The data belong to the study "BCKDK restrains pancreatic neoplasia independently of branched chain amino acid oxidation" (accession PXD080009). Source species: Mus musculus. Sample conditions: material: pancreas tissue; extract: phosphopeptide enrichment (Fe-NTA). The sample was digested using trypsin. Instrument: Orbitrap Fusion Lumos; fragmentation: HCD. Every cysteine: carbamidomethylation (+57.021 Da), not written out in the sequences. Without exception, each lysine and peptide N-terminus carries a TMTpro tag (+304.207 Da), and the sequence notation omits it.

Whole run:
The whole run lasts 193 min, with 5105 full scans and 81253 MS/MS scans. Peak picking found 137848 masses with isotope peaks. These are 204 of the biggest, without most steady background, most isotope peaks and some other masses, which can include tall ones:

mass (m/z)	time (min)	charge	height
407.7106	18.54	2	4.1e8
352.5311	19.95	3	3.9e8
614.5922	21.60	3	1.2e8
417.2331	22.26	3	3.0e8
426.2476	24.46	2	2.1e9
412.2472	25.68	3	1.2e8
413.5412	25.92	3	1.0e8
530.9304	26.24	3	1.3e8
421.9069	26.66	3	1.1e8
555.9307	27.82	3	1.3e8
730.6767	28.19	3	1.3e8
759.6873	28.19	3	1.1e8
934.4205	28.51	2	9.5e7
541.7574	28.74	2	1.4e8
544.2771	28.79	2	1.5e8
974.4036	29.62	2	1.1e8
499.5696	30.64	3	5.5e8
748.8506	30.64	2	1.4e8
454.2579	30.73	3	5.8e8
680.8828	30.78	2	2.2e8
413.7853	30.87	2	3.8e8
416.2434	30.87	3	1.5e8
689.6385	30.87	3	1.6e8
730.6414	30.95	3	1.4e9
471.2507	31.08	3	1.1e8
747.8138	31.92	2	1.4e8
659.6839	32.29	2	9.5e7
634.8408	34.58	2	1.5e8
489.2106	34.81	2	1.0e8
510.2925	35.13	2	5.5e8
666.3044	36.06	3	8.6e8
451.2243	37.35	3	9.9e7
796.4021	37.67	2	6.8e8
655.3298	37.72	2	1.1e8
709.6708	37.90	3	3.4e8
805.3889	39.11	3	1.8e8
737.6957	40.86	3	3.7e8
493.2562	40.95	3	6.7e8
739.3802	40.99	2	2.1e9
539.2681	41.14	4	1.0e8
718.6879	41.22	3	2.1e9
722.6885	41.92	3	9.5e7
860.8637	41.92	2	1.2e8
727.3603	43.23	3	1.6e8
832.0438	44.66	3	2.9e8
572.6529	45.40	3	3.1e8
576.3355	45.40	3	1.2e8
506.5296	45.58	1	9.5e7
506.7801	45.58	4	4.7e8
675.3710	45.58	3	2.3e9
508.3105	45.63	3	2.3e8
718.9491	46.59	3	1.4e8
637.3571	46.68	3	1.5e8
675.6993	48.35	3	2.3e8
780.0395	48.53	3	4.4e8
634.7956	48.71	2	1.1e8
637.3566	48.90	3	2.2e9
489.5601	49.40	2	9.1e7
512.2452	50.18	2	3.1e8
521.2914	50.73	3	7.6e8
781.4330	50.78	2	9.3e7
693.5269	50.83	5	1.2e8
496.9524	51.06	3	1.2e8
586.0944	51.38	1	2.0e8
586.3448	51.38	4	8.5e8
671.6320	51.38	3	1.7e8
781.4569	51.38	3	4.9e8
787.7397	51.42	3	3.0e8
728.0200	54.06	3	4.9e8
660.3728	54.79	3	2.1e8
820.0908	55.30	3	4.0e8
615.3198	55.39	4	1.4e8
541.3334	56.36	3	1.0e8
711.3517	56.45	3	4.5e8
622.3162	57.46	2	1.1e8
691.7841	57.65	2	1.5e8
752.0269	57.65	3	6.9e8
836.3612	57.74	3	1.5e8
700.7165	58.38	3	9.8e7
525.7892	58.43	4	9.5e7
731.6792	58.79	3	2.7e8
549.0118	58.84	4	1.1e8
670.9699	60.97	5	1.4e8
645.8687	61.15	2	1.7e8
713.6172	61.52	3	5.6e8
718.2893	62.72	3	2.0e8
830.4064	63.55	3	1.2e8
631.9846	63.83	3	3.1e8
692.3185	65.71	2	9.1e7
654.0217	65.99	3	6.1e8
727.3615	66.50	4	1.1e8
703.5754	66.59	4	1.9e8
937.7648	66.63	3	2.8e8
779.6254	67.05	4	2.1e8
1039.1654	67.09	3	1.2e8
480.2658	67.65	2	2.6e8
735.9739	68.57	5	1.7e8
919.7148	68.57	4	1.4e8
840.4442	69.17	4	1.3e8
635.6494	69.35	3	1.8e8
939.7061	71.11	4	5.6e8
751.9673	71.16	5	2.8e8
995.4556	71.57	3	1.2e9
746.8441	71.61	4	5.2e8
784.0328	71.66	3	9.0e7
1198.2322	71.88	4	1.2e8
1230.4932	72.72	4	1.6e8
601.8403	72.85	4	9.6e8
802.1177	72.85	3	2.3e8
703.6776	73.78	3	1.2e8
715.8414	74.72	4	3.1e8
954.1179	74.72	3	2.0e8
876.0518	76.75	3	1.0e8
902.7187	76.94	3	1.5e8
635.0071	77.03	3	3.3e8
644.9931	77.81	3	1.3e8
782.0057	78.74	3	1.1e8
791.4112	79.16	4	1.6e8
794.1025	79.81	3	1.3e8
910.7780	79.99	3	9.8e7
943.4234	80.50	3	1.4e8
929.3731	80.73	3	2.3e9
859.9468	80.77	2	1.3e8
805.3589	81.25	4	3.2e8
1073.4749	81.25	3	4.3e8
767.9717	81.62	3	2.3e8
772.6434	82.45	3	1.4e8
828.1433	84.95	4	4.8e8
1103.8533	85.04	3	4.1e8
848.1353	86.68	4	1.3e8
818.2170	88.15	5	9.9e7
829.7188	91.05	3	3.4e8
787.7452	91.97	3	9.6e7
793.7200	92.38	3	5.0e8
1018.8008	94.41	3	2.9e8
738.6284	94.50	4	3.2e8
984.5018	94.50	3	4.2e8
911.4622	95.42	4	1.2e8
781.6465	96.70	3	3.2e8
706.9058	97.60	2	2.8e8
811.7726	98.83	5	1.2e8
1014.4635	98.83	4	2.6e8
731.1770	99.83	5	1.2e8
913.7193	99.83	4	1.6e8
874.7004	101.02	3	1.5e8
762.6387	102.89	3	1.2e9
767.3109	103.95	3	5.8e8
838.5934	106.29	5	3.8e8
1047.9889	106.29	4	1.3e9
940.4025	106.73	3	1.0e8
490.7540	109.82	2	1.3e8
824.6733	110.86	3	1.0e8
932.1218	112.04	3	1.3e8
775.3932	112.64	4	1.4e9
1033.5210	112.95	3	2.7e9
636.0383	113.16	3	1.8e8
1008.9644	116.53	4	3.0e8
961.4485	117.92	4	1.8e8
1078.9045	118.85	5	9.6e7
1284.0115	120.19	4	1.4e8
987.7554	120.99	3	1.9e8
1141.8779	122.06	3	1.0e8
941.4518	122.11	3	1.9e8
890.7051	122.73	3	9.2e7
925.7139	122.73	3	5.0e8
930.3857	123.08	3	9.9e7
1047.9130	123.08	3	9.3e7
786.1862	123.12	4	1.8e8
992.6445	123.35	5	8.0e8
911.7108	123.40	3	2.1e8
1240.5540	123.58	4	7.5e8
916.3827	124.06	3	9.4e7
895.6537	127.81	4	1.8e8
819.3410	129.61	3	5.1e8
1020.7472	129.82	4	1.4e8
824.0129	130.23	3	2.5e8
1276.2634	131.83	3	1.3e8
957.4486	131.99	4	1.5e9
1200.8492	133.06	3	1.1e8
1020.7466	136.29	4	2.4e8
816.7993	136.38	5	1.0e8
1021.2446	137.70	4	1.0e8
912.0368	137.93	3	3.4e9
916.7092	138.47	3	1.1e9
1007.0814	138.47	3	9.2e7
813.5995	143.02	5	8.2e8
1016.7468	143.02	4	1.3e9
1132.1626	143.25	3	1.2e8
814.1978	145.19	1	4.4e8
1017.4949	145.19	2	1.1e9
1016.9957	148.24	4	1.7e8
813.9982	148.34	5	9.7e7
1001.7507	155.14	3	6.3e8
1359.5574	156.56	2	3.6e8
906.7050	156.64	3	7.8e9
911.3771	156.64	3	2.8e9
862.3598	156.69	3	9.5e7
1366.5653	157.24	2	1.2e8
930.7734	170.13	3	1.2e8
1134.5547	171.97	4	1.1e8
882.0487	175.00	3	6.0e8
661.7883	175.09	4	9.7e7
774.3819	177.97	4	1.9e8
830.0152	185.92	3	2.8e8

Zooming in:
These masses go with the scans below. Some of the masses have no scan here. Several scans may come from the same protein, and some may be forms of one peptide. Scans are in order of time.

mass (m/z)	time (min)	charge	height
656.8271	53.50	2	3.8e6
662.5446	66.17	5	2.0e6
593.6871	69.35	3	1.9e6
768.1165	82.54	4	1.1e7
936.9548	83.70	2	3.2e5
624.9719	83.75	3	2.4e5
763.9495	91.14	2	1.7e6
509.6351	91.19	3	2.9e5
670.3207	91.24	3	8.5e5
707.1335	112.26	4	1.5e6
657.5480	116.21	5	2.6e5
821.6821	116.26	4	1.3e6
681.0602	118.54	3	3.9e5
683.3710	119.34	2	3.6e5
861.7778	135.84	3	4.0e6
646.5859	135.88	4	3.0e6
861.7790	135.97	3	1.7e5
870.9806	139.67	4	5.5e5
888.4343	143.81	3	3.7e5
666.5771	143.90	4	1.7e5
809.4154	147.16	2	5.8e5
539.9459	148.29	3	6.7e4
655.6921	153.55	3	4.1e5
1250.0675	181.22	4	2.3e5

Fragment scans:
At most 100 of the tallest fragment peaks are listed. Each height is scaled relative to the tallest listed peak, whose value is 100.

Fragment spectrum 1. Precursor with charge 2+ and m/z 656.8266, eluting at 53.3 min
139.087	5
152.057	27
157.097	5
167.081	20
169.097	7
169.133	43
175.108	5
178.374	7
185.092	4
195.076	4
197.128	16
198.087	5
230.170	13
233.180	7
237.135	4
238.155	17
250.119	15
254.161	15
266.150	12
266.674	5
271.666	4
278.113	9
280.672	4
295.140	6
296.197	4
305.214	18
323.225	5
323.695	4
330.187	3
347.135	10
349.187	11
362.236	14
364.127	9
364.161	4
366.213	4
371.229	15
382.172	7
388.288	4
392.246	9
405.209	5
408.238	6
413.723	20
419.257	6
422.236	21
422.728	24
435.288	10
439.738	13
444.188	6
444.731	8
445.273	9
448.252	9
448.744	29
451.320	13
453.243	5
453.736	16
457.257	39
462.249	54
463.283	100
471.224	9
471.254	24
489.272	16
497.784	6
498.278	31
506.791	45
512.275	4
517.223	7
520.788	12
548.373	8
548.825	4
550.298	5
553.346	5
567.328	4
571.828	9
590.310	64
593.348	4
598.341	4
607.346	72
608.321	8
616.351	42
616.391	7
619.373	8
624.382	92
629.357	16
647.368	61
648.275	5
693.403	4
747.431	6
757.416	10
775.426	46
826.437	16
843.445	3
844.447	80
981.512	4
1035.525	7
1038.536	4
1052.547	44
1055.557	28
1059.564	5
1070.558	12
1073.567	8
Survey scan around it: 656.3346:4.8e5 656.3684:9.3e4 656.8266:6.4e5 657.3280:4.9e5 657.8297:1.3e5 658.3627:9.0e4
Interpreted peaks: b2 (463.283); b6-H3PO4 (844.447); b4 (647.368); b5 (775.426); intact tag (305.214); b4-H2O (629.357); y4 (371.229); b1 (362.236); b5-H2O (757.416); a2 (435.288); b2-H2O (445.273); internal-S[+79.9663]PV (364.127); a4 (619.373); a5 (747.431); y2 (175.108); y2-H2O (157.097); y6-H2O (648.275); internal-PVV (296.197)
Interpretation: GTPSQS[+79.9663]PVVG - confident, 99%
From: Arf-GAP domain and FG repeat-containing protein 1 (Agfg1, Q8K2K6)

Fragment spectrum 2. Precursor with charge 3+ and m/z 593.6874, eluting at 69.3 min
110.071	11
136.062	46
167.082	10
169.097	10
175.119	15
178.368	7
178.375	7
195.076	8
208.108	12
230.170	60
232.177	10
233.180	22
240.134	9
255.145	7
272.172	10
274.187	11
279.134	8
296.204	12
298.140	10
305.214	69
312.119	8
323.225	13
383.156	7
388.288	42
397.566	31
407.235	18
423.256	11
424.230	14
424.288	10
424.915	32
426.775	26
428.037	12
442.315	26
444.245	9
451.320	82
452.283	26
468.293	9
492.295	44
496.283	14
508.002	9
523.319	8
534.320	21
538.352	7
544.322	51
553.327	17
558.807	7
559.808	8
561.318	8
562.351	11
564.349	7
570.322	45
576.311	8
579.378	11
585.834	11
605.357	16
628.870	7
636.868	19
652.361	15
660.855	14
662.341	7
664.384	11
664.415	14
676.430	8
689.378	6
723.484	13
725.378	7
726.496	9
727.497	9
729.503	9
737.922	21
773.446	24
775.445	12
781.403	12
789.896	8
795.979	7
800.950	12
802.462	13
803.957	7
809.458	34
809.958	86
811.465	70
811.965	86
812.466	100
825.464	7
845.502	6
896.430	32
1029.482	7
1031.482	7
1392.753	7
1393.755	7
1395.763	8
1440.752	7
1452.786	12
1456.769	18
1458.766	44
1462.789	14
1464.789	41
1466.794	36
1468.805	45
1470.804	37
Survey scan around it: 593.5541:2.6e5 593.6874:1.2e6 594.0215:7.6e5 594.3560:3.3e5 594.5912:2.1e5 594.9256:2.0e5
Interpreted peaks: y1 (451.320); intact tag (305.214); b5 (896.430); y2 2+ (442.315); b1 (452.283); b3 (652.361); b4 (781.403); y6 2+ (664.384); a1 (424.288); b2 (523.319); y4 2+ (564.349); y5 2+ (628.870)
Interpretation: FAEEDKK - fairly confident, 90%
From: Endoplasmic reticulum chaperone BiP (Hspa5, P20029)

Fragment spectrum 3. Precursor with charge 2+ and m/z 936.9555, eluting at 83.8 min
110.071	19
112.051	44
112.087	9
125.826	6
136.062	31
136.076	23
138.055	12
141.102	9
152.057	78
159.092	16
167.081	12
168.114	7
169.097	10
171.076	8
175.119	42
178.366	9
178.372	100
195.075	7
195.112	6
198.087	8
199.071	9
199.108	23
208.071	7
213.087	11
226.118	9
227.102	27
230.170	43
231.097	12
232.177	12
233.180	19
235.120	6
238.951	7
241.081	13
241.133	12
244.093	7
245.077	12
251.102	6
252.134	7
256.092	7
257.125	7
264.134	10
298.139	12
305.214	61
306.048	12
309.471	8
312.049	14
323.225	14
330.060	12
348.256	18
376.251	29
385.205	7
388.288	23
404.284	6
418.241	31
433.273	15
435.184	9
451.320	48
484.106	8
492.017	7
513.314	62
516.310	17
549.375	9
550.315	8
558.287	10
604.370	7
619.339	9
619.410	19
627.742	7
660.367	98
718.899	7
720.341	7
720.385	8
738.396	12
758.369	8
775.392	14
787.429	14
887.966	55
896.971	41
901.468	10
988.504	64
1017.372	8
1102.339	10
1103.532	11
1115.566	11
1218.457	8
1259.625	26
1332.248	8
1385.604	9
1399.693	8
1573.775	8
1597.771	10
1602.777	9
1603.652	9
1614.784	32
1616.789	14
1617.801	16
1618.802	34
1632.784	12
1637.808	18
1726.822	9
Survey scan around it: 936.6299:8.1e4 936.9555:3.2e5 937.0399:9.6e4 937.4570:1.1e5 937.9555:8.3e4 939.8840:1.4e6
Interpreted peaks: y6 (660.367); y9 (988.504); intact tag (305.214); parent-H3PO4 2+ (887.966); y1 (175.119); y4 (418.241); b1 (376.251); y12 (1259.625); a1 (348.256); b3-H3PO4 (516.310); b2 (433.273); y7 (775.392); b6-H3PO4 (787.429); b9-H3PO4 (1115.566); y10 (1103.532); b7-H3PO4 (901.468); imm. R-NH3 (112.087); y7-NH3 (758.369); internal-LEAA (385.205)
Interpretation: AGT[+79.9663]GVDNVDLEAATR - confident, 99%
From: D-3-phosphoglycerate dehydrogenase (Phgdh, Q61753)

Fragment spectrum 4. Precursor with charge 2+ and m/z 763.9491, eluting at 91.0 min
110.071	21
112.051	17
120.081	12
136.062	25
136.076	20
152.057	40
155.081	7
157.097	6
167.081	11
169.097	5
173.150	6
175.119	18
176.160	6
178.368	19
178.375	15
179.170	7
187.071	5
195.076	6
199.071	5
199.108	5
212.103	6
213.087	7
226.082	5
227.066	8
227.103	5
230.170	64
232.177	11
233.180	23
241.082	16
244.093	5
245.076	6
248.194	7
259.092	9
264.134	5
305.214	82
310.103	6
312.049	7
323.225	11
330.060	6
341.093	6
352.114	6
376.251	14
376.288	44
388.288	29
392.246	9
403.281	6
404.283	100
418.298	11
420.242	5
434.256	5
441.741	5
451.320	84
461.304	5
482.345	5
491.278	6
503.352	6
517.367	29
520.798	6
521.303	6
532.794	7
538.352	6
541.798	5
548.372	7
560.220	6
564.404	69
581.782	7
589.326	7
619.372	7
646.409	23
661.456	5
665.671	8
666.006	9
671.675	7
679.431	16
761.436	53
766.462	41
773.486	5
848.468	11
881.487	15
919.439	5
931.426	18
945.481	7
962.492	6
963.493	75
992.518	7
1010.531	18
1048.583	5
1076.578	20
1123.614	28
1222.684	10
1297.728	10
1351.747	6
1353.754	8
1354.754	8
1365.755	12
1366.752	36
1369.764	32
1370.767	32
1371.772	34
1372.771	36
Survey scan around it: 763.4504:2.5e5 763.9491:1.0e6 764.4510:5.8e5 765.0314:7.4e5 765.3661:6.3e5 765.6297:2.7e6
Interpreted peaks: b1 (404.283); y1 (451.320); intact tag (305.214); b6 (963.493); y2 (564.404); b4 (761.436); a1 (376.288); y4 (766.462); b2 (517.367); y7 (1123.614); b3 (646.409); b7 (1076.578); y6 (1010.531); y3 (679.431); y5 (881.487); b5 (848.468); y6-H2O (992.518); b6-H2O (945.481); a7 (1048.583)
Interpretation: VLEDSDLK - confident, 99%
From: Endoplasmic reticulum chaperone BiP (Hspa5, P20029)

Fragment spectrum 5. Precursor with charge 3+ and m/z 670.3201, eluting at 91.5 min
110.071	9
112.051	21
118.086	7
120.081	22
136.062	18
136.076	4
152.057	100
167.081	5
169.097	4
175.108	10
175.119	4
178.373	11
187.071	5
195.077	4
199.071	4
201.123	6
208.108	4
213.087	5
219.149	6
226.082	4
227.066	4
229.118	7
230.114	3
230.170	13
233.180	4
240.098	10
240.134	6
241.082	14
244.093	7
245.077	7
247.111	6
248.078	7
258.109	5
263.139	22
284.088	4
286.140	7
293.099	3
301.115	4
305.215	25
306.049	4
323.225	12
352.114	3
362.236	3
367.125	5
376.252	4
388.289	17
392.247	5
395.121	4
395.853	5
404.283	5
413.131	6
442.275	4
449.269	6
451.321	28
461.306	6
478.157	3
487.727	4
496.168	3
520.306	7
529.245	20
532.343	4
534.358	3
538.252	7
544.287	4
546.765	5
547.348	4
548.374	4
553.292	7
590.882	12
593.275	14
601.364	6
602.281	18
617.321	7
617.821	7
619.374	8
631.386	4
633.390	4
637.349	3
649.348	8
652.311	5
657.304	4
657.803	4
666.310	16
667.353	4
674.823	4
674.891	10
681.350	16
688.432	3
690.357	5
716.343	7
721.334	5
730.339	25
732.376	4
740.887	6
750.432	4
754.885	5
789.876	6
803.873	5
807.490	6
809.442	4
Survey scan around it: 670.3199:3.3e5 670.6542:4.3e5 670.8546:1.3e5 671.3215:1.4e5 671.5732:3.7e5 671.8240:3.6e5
Interpreted peaks: intact tag (305.215); b10 2+ (730.339); imm. F (120.081); b7-H2O 2+ (529.245); b8 2+ (602.281); b9 2+ (666.310); b10-H3PO4 2+ (681.350); b8-H2O 2+ (593.275); y2 (175.108); y1 (118.086); y3-H2O (286.140); b9-H3PO4 2+ isotope (617.821); b8-H3PO4 2+ (553.292); b7 2+ (538.252); b9-H3PO4 2+ (617.321); b11-H3PO4 2+ (754.885); b10-H2O 2+ (721.334); b11 2+ (803.873); b9-NH3 2+ (657.803); b9-H2O 2+ (657.304); b3-H2O (631.386)
Interpretation: RTSMGGT[+79.9663]QQQFVEGV - leaning, 65%; alternatively RTS[+79.9663]MGGTQQQFVEGV - doubtful, 30%; alternatively RT[+79.9663]SMGGTQQQFVEGV - doubtful, 5%
Too few site-determining ions to place the modification firmly.
From: Catenin beta-1 (Ctnnb1, Q02248)

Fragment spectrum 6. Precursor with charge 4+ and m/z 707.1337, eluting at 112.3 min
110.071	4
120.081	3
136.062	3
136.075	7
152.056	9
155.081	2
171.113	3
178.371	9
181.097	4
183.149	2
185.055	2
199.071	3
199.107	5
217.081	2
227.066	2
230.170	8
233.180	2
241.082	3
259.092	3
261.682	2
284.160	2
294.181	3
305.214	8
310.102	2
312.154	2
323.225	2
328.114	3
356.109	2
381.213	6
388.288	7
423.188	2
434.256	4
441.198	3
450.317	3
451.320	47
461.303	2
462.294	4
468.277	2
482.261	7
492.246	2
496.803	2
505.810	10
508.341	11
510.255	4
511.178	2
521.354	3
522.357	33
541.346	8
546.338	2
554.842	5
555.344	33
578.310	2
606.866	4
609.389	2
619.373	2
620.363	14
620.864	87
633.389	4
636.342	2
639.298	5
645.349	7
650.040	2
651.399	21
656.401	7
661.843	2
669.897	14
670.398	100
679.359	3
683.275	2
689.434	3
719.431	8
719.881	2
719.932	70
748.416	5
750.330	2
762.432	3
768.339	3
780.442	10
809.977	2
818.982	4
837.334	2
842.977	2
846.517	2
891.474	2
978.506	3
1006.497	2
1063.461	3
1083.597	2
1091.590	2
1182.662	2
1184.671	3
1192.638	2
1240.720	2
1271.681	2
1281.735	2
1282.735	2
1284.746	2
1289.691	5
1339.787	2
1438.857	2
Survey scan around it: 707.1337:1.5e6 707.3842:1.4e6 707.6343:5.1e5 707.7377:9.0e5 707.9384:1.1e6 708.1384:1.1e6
Interpreted peaks: b7 2+ (670.398); b6 2+ (620.864); b8 2+ (719.932); y1 (451.320); b5 2+ (555.344); y2 (522.357); y3 (651.399); y4 (780.442); b4 2+ (505.810); intact tag (305.214); y9-H3PO4 2+ (645.349); y9-H3PO4 (1289.691); internal-PT (199.107); internal-PT-H2O (181.097); y3-H2O (633.389); b3 2+ (462.294); b10 2+ (818.982); y4-H2O (762.432); internal-ES-H2O (199.071); internal-PT-CO (171.113); internal-EE (259.092); internal-EE-H2O (241.082); y6-H3PO4 (978.506); y7-H3PO4 (1091.590); b5-H2O 2+ (546.338); b8 (1438.857); b7 (1339.787); y8-H3PO4 (1192.638); internal-ES (217.081); b6 (1240.720); y5-H2O (891.474); internal-TLS[+79.9663]E (511.178); b10-H2O 2+ (809.977); b4-H2O 2+ (496.803); y2 2+ (261.682)
Interpretation: KGESVMVVPTLS[+79.9663]EEEAK - fairly confident, 90%; alternatively KGESVMVVPT[+79.9663]LSEEEAK - doubtful, 10%
Too few site-determining ions to place the modification firmly.
From: Peroxiredoxin-6 (Prdx6, O08709)

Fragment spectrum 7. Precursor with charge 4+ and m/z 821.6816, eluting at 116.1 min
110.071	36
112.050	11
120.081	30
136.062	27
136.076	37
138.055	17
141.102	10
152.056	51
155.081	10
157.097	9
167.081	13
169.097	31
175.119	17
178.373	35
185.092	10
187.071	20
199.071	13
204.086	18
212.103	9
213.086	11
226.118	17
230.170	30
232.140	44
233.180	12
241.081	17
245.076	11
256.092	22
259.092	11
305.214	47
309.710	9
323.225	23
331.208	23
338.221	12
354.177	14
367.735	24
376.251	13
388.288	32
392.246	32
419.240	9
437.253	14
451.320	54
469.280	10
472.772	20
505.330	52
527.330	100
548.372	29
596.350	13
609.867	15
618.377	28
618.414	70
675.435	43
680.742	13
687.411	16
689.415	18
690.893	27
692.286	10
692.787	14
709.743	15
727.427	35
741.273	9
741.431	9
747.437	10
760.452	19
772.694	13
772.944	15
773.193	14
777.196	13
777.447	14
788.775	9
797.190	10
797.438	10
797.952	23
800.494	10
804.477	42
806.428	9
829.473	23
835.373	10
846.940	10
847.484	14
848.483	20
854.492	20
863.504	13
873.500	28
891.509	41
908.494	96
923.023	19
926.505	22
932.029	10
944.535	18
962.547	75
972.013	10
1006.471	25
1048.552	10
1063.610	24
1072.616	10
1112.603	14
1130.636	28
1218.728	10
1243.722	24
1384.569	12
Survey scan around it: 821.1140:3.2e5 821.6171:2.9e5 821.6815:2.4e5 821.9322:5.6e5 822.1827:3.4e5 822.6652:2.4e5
Interpreted peaks: y5 (527.330); y9-H3PO4 (908.494); b7 (962.547); b3 (618.414); b2 (505.330); intact tag (305.214); y2 (232.140); b4 (675.435); b5 (804.477); b6 (891.509); imm. H (110.071); b1 (392.246); internal-AP (169.097); b6-H2O (873.500); b9 (1130.636); b11 2+ (690.893); y9 (1006.471); b10 (1243.722); y3 (331.208); internal-GE (187.071); b7-H2O (944.535); y1 (175.119); y18-H3PO4 2+ (1112.603); y6-H3PO4 (596.350); internal-PS-H2O (167.081); b14 3+ (680.742); internal-AP-CO (141.102); y13-H3PO4 2+ (846.940); b12 2+ (747.437); parent-H3PO4 4+ (797.190); internal-PS (185.092); parent-H3PO4 4+ isotope (797.438); y15-H3PO4 2+ (972.013); internal-VG (157.097); internal-PALH (419.240)
Interpretation: SLLGESAPALHLNKGT[+79.9663]PSQS[+79.9663]PVVGR - confident, 98%
From: Arf-GAP domain and FG repeat-containing protein 1 (Agfg1, Q8K2K6)

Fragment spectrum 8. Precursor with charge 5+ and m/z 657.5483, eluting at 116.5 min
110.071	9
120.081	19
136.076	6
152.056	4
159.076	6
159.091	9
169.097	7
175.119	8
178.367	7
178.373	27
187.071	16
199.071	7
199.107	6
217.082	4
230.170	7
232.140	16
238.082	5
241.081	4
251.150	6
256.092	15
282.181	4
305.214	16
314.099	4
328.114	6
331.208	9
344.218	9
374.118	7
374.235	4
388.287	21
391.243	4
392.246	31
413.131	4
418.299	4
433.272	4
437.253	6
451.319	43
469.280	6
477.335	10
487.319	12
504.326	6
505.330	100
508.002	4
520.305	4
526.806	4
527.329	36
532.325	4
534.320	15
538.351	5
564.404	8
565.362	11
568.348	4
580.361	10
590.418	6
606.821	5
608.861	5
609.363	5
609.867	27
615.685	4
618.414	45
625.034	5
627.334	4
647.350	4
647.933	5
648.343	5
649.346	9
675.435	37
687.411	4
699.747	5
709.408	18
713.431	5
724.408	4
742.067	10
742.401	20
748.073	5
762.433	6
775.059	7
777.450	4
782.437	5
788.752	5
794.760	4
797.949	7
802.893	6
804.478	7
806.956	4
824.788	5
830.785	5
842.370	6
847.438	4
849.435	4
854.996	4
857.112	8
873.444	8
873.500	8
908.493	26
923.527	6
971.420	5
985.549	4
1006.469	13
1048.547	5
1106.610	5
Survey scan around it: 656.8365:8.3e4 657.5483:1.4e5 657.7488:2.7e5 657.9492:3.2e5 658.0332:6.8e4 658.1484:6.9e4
The same neutral mass as scan 7, at another charge and at about the same time. A modification may sit on another residue here, which would move the fragments between the two sites. The peaks in common include that scan's b3, b4, b5, y1, y2, y3, y5 and y9.
Interpreted peaks: b2 (505.330); b3 (618.414); b4 (675.435); y5 (527.329); b1 (392.246); y9-H3PO4 (908.493); intact tag (305.214); y2 (232.140); y9 (1006.469); b2-H2O (487.319); a2 (477.335); y3 (331.208); imm. H (110.071); y1 (175.119); b6-H3PO4 (873.500); b5 (804.478); a3 (590.418); y18 3+ (748.073); y13-NH3 2+ (847.438); internal-PALHL (532.325); y13-H3PO4 2+ (806.956); y7-H3PO4 (724.408); internal-PAL (282.181)
Interpretation: SLLGES[+79.9663]APALHLNKGTPSQS[+79.9663]PVVGR - fairly confident, 85%; alternatively SLLGES[+79.9663]APALHLNKGTPS[+79.9663]QSPVVGR - doubtful, 5%; alternatively SLLGESAPALHLNKGT[+79.9663]PSQS[+79.9663]PVVGR - doubtful, 5%
Too few site-determining ions to place the modification firmly.
From: Arf-GAP domain and FG repeat-containing protein 1 (Agfg1, Q8K2K6)

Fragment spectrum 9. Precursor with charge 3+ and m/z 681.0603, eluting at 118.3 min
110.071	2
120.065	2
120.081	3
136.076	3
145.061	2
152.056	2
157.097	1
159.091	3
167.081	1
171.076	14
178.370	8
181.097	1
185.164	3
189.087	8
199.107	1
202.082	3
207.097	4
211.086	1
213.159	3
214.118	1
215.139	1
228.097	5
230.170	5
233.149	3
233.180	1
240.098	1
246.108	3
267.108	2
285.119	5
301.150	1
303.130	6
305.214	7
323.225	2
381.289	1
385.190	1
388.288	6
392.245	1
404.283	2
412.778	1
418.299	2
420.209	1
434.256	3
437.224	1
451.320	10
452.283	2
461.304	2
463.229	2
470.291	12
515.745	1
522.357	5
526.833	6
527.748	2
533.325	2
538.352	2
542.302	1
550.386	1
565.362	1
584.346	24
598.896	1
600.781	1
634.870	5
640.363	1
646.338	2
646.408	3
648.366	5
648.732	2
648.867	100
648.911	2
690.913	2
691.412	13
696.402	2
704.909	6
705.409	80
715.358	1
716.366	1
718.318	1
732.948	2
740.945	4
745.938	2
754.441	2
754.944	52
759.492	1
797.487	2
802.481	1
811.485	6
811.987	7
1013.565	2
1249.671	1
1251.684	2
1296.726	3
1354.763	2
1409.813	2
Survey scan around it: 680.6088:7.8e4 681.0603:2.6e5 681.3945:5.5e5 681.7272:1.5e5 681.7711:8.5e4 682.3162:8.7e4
Interpreted peaks: b6 2+ (648.867); b7 2+ (705.409); b8 2+ (754.944); b5 2+ (584.346); b3 2+ (470.291); y2-H2O (189.087); intact tag (305.214); b9 2+ isotope (811.987); b4 2+ (526.833); b9 2+ (811.485); y4-H2O (303.130); y2 (207.097); internal-IV (213.159); y3-H2O (246.108); internal-IV-CO (185.164); internal-GGS (202.082); b6 (1296.726); y1 (120.065); internal-GS (145.061); b7-H2O 2+ (696.402); b8-H2O 2+ (745.938); b7 (1409.813); internal-VGGS (301.150); internal-VGG (214.118); b2 2+ (412.778); y5 (420.209); b9-H2O 2+ (802.481); internal-VG (157.097)
Interpretation: KSDIDEIVLVGGST - confident, 99%
From: Endoplasmic reticulum chaperone BiP (Hspa5, P20029)

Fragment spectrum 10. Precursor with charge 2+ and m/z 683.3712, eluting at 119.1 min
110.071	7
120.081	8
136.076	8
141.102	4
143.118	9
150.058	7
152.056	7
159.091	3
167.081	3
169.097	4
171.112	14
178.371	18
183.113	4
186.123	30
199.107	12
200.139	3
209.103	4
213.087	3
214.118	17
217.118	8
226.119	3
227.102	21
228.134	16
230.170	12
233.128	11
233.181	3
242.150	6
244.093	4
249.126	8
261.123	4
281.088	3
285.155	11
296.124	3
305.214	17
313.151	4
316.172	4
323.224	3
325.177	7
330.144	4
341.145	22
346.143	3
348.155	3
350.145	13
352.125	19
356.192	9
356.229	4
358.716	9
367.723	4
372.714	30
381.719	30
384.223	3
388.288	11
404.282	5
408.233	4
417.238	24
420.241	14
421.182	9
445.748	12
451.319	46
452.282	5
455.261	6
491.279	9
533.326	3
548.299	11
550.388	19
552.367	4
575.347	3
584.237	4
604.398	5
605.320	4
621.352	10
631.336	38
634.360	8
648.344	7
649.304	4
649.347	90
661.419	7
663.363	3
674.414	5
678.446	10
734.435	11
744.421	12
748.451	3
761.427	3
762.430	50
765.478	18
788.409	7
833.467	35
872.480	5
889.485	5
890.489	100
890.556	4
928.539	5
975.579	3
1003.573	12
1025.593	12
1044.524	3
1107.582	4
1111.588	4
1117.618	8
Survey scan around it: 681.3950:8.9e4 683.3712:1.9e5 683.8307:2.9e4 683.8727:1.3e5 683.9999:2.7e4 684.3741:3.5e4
Interpreted peaks: b7 (890.489); b4 (649.347); b5 (762.430); b4-H2O (631.336); b6 (833.467); intact tag (305.214); b1 (420.241); b8 (1003.573); b5-H2O (744.421); b3 (548.299); a5 (734.435); internal-GLN (285.155); a4 (621.352); internal-AGLN (356.192); b2 (491.279); y2 (249.126); b9 (1117.618); y1 (150.058); internal-IAG (242.150); b7-H2O (872.480); a8 (975.579); internal-GLNV (384.223); y3-NH3 (346.143)
Interpretation: DAGTIAGLNVM - confident, 99%
From: Endoplasmic reticulum chaperone BiP (Hspa5, P20029)

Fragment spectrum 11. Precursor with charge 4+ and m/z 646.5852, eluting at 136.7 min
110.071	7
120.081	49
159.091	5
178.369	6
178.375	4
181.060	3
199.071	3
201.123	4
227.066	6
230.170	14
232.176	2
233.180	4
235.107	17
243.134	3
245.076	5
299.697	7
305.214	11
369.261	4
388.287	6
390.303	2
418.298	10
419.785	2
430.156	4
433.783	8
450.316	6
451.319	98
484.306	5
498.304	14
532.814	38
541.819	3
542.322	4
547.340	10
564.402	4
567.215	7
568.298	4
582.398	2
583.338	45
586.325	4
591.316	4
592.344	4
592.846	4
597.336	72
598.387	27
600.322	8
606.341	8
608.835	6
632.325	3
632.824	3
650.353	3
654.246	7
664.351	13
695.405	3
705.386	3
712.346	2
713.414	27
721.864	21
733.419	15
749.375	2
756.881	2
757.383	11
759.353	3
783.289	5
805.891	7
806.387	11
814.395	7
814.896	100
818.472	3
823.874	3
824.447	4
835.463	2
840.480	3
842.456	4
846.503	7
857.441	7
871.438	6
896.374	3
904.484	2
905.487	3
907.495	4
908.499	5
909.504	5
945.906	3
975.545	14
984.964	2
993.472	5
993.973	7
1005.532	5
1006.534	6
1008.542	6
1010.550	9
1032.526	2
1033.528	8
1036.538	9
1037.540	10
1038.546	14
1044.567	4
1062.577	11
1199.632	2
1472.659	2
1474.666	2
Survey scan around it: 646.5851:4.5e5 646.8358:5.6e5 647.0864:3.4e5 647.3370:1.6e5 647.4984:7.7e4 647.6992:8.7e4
Interpreted peaks: b11 2+ (814.896); y1 (451.319); imm. F (120.081); y3 (713.414); y2 (598.387); b9 2+ (721.864); b3 (733.419); b5 (975.545); b8 2+ (664.351); intact tag (305.214); b10 2+ (757.383); b11-NH3 2+ (806.387); b6 (1062.577); b2 (547.340); b1 (418.298); b7 2+ (600.322); y2 2+ (299.697); b14 2+ isotope (993.973); b11-H2O 2+ (805.891); b4 (846.503); imm. H (110.071); internal-ED-H2O (227.066); b12 2+ (871.438); b14 2+ (993.472); internal-ED (245.076); imm. W (159.091); b6-H2O (1044.567); y4-H2O (824.447); b7-H2O 2+ (591.316); y4 (842.456); internal-QDAD (430.156); y3-H2O (695.405); internal-LE (243.134); b7 (1199.632); b14-NH3 2+ (984.964); a1 (390.303)
Interpretation: IEWLESHQDADIEDFK - confident, 99%
From: Endoplasmic reticulum chaperone BiP (Hspa5, P20029)

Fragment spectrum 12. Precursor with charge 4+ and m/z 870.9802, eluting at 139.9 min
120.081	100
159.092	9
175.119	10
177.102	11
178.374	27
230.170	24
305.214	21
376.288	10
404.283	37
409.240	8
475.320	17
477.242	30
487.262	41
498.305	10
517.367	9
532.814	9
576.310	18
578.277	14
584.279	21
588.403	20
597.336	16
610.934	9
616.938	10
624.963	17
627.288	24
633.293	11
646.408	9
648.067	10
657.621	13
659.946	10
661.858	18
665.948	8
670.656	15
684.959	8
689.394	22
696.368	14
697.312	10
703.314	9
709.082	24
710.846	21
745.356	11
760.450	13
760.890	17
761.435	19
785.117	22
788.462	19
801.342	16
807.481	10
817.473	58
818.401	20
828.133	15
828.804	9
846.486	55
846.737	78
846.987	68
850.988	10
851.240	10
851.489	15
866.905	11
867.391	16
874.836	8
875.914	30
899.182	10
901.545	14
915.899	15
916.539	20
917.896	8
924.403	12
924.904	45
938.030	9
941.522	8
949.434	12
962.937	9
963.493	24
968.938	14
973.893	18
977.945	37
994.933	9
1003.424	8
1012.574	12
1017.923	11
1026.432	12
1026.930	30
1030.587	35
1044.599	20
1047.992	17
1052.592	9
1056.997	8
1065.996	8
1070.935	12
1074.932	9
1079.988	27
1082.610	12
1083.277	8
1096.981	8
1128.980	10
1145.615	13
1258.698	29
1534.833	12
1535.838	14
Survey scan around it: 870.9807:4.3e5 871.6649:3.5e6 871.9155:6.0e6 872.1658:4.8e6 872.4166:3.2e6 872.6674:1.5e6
Compared with scan 4, the neutral mass is about 1954.01 Da heavier. Recurring here: scan 4's b1, b2, b3, b4 and b6.
Interpreted peaks: parent-H3PO4 4+ isotope (846.737); parent-H3PO4 4+ 2nd isotope (846.987); parent-H3PO4 4+ (846.486); b1 (404.283); y10 (1030.587); y5 (477.242); y12 (1258.698); b6 (963.493); y7 (689.394); intact tag (305.214); y8 (788.462); b4 (761.435); y6 (576.310); y9 (901.545); y11 (1145.615); y10-H2O (1012.574); a1 (376.288); y1 (175.119); y15-H3PO4 2+ (938.030); b3 (646.408); b2 (517.367)
Interpretation: VLEDSDLKKS[+79.9663]DIDEIVLVGGSTR - fairly confident, 95%
From: Endoplasmic reticulum chaperone BiP (Hspa5, P20029)

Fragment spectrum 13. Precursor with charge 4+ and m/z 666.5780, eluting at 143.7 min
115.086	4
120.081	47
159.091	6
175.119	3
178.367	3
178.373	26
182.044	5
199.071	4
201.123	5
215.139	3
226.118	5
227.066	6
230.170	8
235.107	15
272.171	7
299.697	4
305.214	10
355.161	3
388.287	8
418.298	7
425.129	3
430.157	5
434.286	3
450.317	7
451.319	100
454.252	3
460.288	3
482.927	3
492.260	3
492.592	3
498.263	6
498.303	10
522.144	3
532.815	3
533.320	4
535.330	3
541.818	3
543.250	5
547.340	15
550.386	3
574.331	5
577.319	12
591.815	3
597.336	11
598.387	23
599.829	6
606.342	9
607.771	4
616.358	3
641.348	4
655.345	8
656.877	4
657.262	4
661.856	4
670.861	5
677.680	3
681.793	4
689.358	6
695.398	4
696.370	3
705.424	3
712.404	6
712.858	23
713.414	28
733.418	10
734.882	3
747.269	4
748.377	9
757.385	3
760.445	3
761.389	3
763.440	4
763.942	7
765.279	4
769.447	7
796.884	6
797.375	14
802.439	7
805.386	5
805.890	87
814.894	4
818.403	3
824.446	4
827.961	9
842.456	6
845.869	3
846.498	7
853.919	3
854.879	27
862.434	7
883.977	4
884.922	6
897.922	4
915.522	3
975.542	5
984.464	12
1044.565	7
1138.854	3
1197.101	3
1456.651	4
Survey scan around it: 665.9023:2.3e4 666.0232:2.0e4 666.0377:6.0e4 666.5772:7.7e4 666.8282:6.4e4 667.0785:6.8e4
Against scan 11, this peptide measures about 79.97 Da heavier. Recurring here: scan 11's b3, b4, b5, y1, y2, y2 2+, y3 and y4. Moved by the same mass, divided by the ion's charge: that scan's b11 2+ to 854.879.
Interpreted peaks: y1 (451.319); b11-H3PO4 2+ (805.890); imm. F (120.081); y3 (713.414); b11 2+ (854.879); y2 (598.387); b9-H3PO4 2+ (712.858); b2 (547.340); b14-H3PO4 2+ (984.464); intact tag (305.214); b3 (733.418); b10-H3PO4 2+ (748.377); b8-H3PO4 2+ (655.345); b1 (418.298); b6-H3PO4 (1044.565); b12-H3PO4 2+ (862.434); b4 (846.498); imm. W (159.091); y4 (842.456); b5 (975.542); internal-QDAD (430.157); y2 2+ (299.697); y3-H2O (695.398); y4-H2O (824.446); b11-H2O 2+ (845.869); a3 (705.424)
Interpretation: IEWLES[+79.9663]HQDADIEDFK - confident, 99%
From: Endoplasmic reticulum chaperone BiP (Hspa5, P20029)

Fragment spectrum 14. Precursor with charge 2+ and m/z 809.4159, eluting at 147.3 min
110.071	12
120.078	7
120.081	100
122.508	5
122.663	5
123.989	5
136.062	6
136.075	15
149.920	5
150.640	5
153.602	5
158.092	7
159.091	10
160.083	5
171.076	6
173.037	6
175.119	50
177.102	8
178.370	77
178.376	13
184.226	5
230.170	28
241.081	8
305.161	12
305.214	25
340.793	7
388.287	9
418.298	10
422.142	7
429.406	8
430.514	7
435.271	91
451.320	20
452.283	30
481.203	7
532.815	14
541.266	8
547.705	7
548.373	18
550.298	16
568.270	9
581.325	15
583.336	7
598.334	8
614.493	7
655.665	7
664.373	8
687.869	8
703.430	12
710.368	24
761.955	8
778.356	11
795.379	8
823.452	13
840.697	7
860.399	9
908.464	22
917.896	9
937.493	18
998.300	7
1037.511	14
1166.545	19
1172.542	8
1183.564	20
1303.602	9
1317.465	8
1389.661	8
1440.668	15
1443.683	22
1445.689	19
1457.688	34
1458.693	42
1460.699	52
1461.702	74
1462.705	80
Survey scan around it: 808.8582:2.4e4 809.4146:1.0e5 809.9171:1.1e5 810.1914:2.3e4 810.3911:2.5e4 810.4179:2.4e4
Interpreted peaks: imm. F (120.081); y3 (435.271); y1 (175.119); b1 (452.283); intact tag (305.214); b3 (710.368); y7 (908.464); b7 (1183.564); y9 (1166.545); b5 (937.493); y4 (550.298); b2 (581.325); y8 (1037.511); b4 (823.452); y2-NH3 (305.161); y6-NH3 (778.356); y6 (795.379); y1-NH3 (158.092)
Interpretation: FEELNMDLFR - confident, 99%
From: Endoplasmic reticulum chaperone BiP (Hspa5, P20029)

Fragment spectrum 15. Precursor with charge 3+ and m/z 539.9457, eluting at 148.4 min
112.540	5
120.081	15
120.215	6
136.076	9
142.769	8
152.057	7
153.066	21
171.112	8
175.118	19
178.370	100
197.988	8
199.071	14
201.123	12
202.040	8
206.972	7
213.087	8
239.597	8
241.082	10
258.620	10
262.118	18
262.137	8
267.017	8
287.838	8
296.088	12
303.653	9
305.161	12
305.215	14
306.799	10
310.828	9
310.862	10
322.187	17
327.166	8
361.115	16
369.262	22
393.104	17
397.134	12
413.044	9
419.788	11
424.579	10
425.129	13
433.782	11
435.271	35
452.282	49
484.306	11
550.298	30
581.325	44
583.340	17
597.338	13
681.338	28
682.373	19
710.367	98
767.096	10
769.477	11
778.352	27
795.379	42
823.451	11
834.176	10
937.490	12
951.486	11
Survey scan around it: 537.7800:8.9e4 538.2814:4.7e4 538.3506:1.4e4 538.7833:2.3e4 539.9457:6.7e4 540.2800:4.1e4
Same neutral mass as scan 14, at another charge. Shared peaks include that scan's b2, b3, b4, b5, y1, y3, y4 and y6.
Interpreted peaks: b3 (710.367); b1 (452.282); b2 (581.325); y6 (795.379); y3 (435.271); y4 (550.298); y5 (681.338); y6-NH3 (778.352); a3 (682.373); y1 (175.118); y2 (322.187); internal-NMD (361.115); imm. F (120.081); intact tag (305.215); b5 (937.490); y2-NH3 (305.161); b4 (823.451)
Interpretation: FEELNMDLFR - confident, 99%
From: Endoplasmic reticulum chaperone BiP (Hspa5, P20029)

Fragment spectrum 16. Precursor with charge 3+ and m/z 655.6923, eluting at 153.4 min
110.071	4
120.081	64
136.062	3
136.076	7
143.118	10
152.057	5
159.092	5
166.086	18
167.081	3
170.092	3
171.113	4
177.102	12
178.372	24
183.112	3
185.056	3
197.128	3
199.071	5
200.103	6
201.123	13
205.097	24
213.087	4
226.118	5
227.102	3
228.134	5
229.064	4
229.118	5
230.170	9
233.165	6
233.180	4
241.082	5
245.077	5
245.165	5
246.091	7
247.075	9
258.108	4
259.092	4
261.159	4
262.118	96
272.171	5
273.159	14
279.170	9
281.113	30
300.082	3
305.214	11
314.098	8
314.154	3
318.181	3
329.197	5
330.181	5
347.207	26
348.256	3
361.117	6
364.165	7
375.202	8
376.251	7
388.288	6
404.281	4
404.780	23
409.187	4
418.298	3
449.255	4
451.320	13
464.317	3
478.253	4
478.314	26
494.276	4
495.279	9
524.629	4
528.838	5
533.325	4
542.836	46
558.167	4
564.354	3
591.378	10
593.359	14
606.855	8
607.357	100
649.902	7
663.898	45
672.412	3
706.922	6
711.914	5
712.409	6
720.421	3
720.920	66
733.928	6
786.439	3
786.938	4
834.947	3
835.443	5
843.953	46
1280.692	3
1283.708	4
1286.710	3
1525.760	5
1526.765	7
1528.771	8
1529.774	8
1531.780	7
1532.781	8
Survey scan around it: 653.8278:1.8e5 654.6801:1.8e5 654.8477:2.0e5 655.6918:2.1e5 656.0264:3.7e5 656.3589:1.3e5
Interpreted peaks: b5 2+ (607.357); b7 2+ (720.920); imm. F (120.081); b4 2+ (542.836); b9 2+ (843.953); b6 2+ (663.898); b3 2+ (478.314); b2 2+ (404.780); y1 (166.086); internal-DL-CO (201.123); intact tag (305.214); y2 (279.170); internal-MD (247.075); internal-NM (246.091); b1 (376.251); internal-NMD (361.117); b7-NH3 2+ (712.409); b7-H2O 2+ (711.914); internal-LN (228.134); b9-NH3 2+ (835.443); internal-DL (229.118); internal-EE-H2O (241.082); internal-EE (259.092); b8 2+ isotope (786.938); y2-H2O (261.159); b8 2+ (786.439); a1 (348.256); b9-H2O 2+ (834.947)
Interpretation: AKFEELNMDLF - confident, 99%
From: Endoplasmic reticulum chaperone BiP (Hspa5, P20029)

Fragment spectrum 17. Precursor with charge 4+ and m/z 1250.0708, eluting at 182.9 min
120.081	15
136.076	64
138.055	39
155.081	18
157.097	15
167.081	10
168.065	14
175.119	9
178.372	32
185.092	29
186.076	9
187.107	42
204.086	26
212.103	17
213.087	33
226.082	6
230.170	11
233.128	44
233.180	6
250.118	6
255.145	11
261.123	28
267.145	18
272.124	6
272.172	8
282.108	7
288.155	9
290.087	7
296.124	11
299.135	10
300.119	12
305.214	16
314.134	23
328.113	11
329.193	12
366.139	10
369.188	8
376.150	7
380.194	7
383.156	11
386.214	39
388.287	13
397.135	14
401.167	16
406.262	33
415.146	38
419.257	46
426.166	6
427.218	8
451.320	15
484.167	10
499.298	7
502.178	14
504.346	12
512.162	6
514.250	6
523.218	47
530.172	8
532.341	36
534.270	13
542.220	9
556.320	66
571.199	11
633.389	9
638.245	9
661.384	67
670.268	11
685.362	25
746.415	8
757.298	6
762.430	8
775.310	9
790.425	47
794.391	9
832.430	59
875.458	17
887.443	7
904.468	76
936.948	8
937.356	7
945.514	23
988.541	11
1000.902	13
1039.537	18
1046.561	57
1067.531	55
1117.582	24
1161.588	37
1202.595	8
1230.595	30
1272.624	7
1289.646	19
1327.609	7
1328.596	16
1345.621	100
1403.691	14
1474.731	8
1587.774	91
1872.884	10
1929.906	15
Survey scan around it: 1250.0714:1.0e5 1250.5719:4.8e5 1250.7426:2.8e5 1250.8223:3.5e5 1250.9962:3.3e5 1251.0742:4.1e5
Interpreted peaks: no ion series assigned
Interpretation: unidentified

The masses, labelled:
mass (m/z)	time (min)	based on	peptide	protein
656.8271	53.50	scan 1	GTPSQS[+79.9663]PVVG	Agfg1
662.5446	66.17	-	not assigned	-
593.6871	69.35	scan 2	FAEEDKK	Hspa5
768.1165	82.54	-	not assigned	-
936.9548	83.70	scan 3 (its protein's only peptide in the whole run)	AGT[+79.9663]GVDNVDLEAATR	Phgdh (rests on one peptide)
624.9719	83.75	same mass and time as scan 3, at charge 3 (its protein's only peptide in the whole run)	AGT[+79.9663]GVDNVDLEAATR	Phgdh (rests on one peptide)
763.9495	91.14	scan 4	VLEDSDLK	Hspa5
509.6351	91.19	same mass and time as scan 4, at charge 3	VLEDSDLK	Hspa5
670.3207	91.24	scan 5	RTSMGGT[+79.9663]QQQFVEGV (site uncertain)	Ctnnb1
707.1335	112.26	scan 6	KGESVMVVPTLS[+79.9663]EEEAK (site uncertain)	Prdx6
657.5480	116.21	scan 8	SLLGES[+79.9663]APALHLNKGTPSQS[+79.9663]PVVGR (site uncertain)	Agfg1
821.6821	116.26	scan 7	SLLGESAPALHLNKGT[+79.9663]PSQS[+79.9663]PVVGR	Agfg1
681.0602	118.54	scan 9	KSDIDEIVLVGGST	Hspa5
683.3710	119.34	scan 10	DAGTIAGLNVM	Hspa5
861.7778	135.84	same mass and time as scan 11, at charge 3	IEWLESHQDADIEDFK	Hspa5
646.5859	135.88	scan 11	IEWLESHQDADIEDFK	Hspa5
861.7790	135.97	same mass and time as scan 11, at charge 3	IEWLESHQDADIEDFK	Hspa5
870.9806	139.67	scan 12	VLEDSDLKKS[+79.9663]DIDEIVLVGGSTR	Hspa5
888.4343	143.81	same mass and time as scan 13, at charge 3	IEWLES[+79.9663]HQDADIEDFK	Hspa5
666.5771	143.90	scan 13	IEWLES[+79.9663]HQDADIEDFK	Hspa5
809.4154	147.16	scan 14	FEELNMDLFR	Hspa5
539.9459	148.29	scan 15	FEELNMDLFR	Hspa5
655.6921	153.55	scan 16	AKFEELNMDLF	Hspa5
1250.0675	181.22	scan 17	not assigned	-

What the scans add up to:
- Scans 1, 7 and 8: 2 peptides of Arf-GAP domain and FG repeat-containing protein 1 (Agfg1, Q8K2K6). These scans cover residues 162-186 of its 561 residues.
- Scans 2, 4, 9, 10, 11, 12, 13, 14, 15 and 16: 8 peptides of Endoplasmic reticulum chaperone BiP (Hspa5, P20029). These scans cover residues 187-197, 326-337, 346-368, 549-555 and 603-618 of its 655 residues.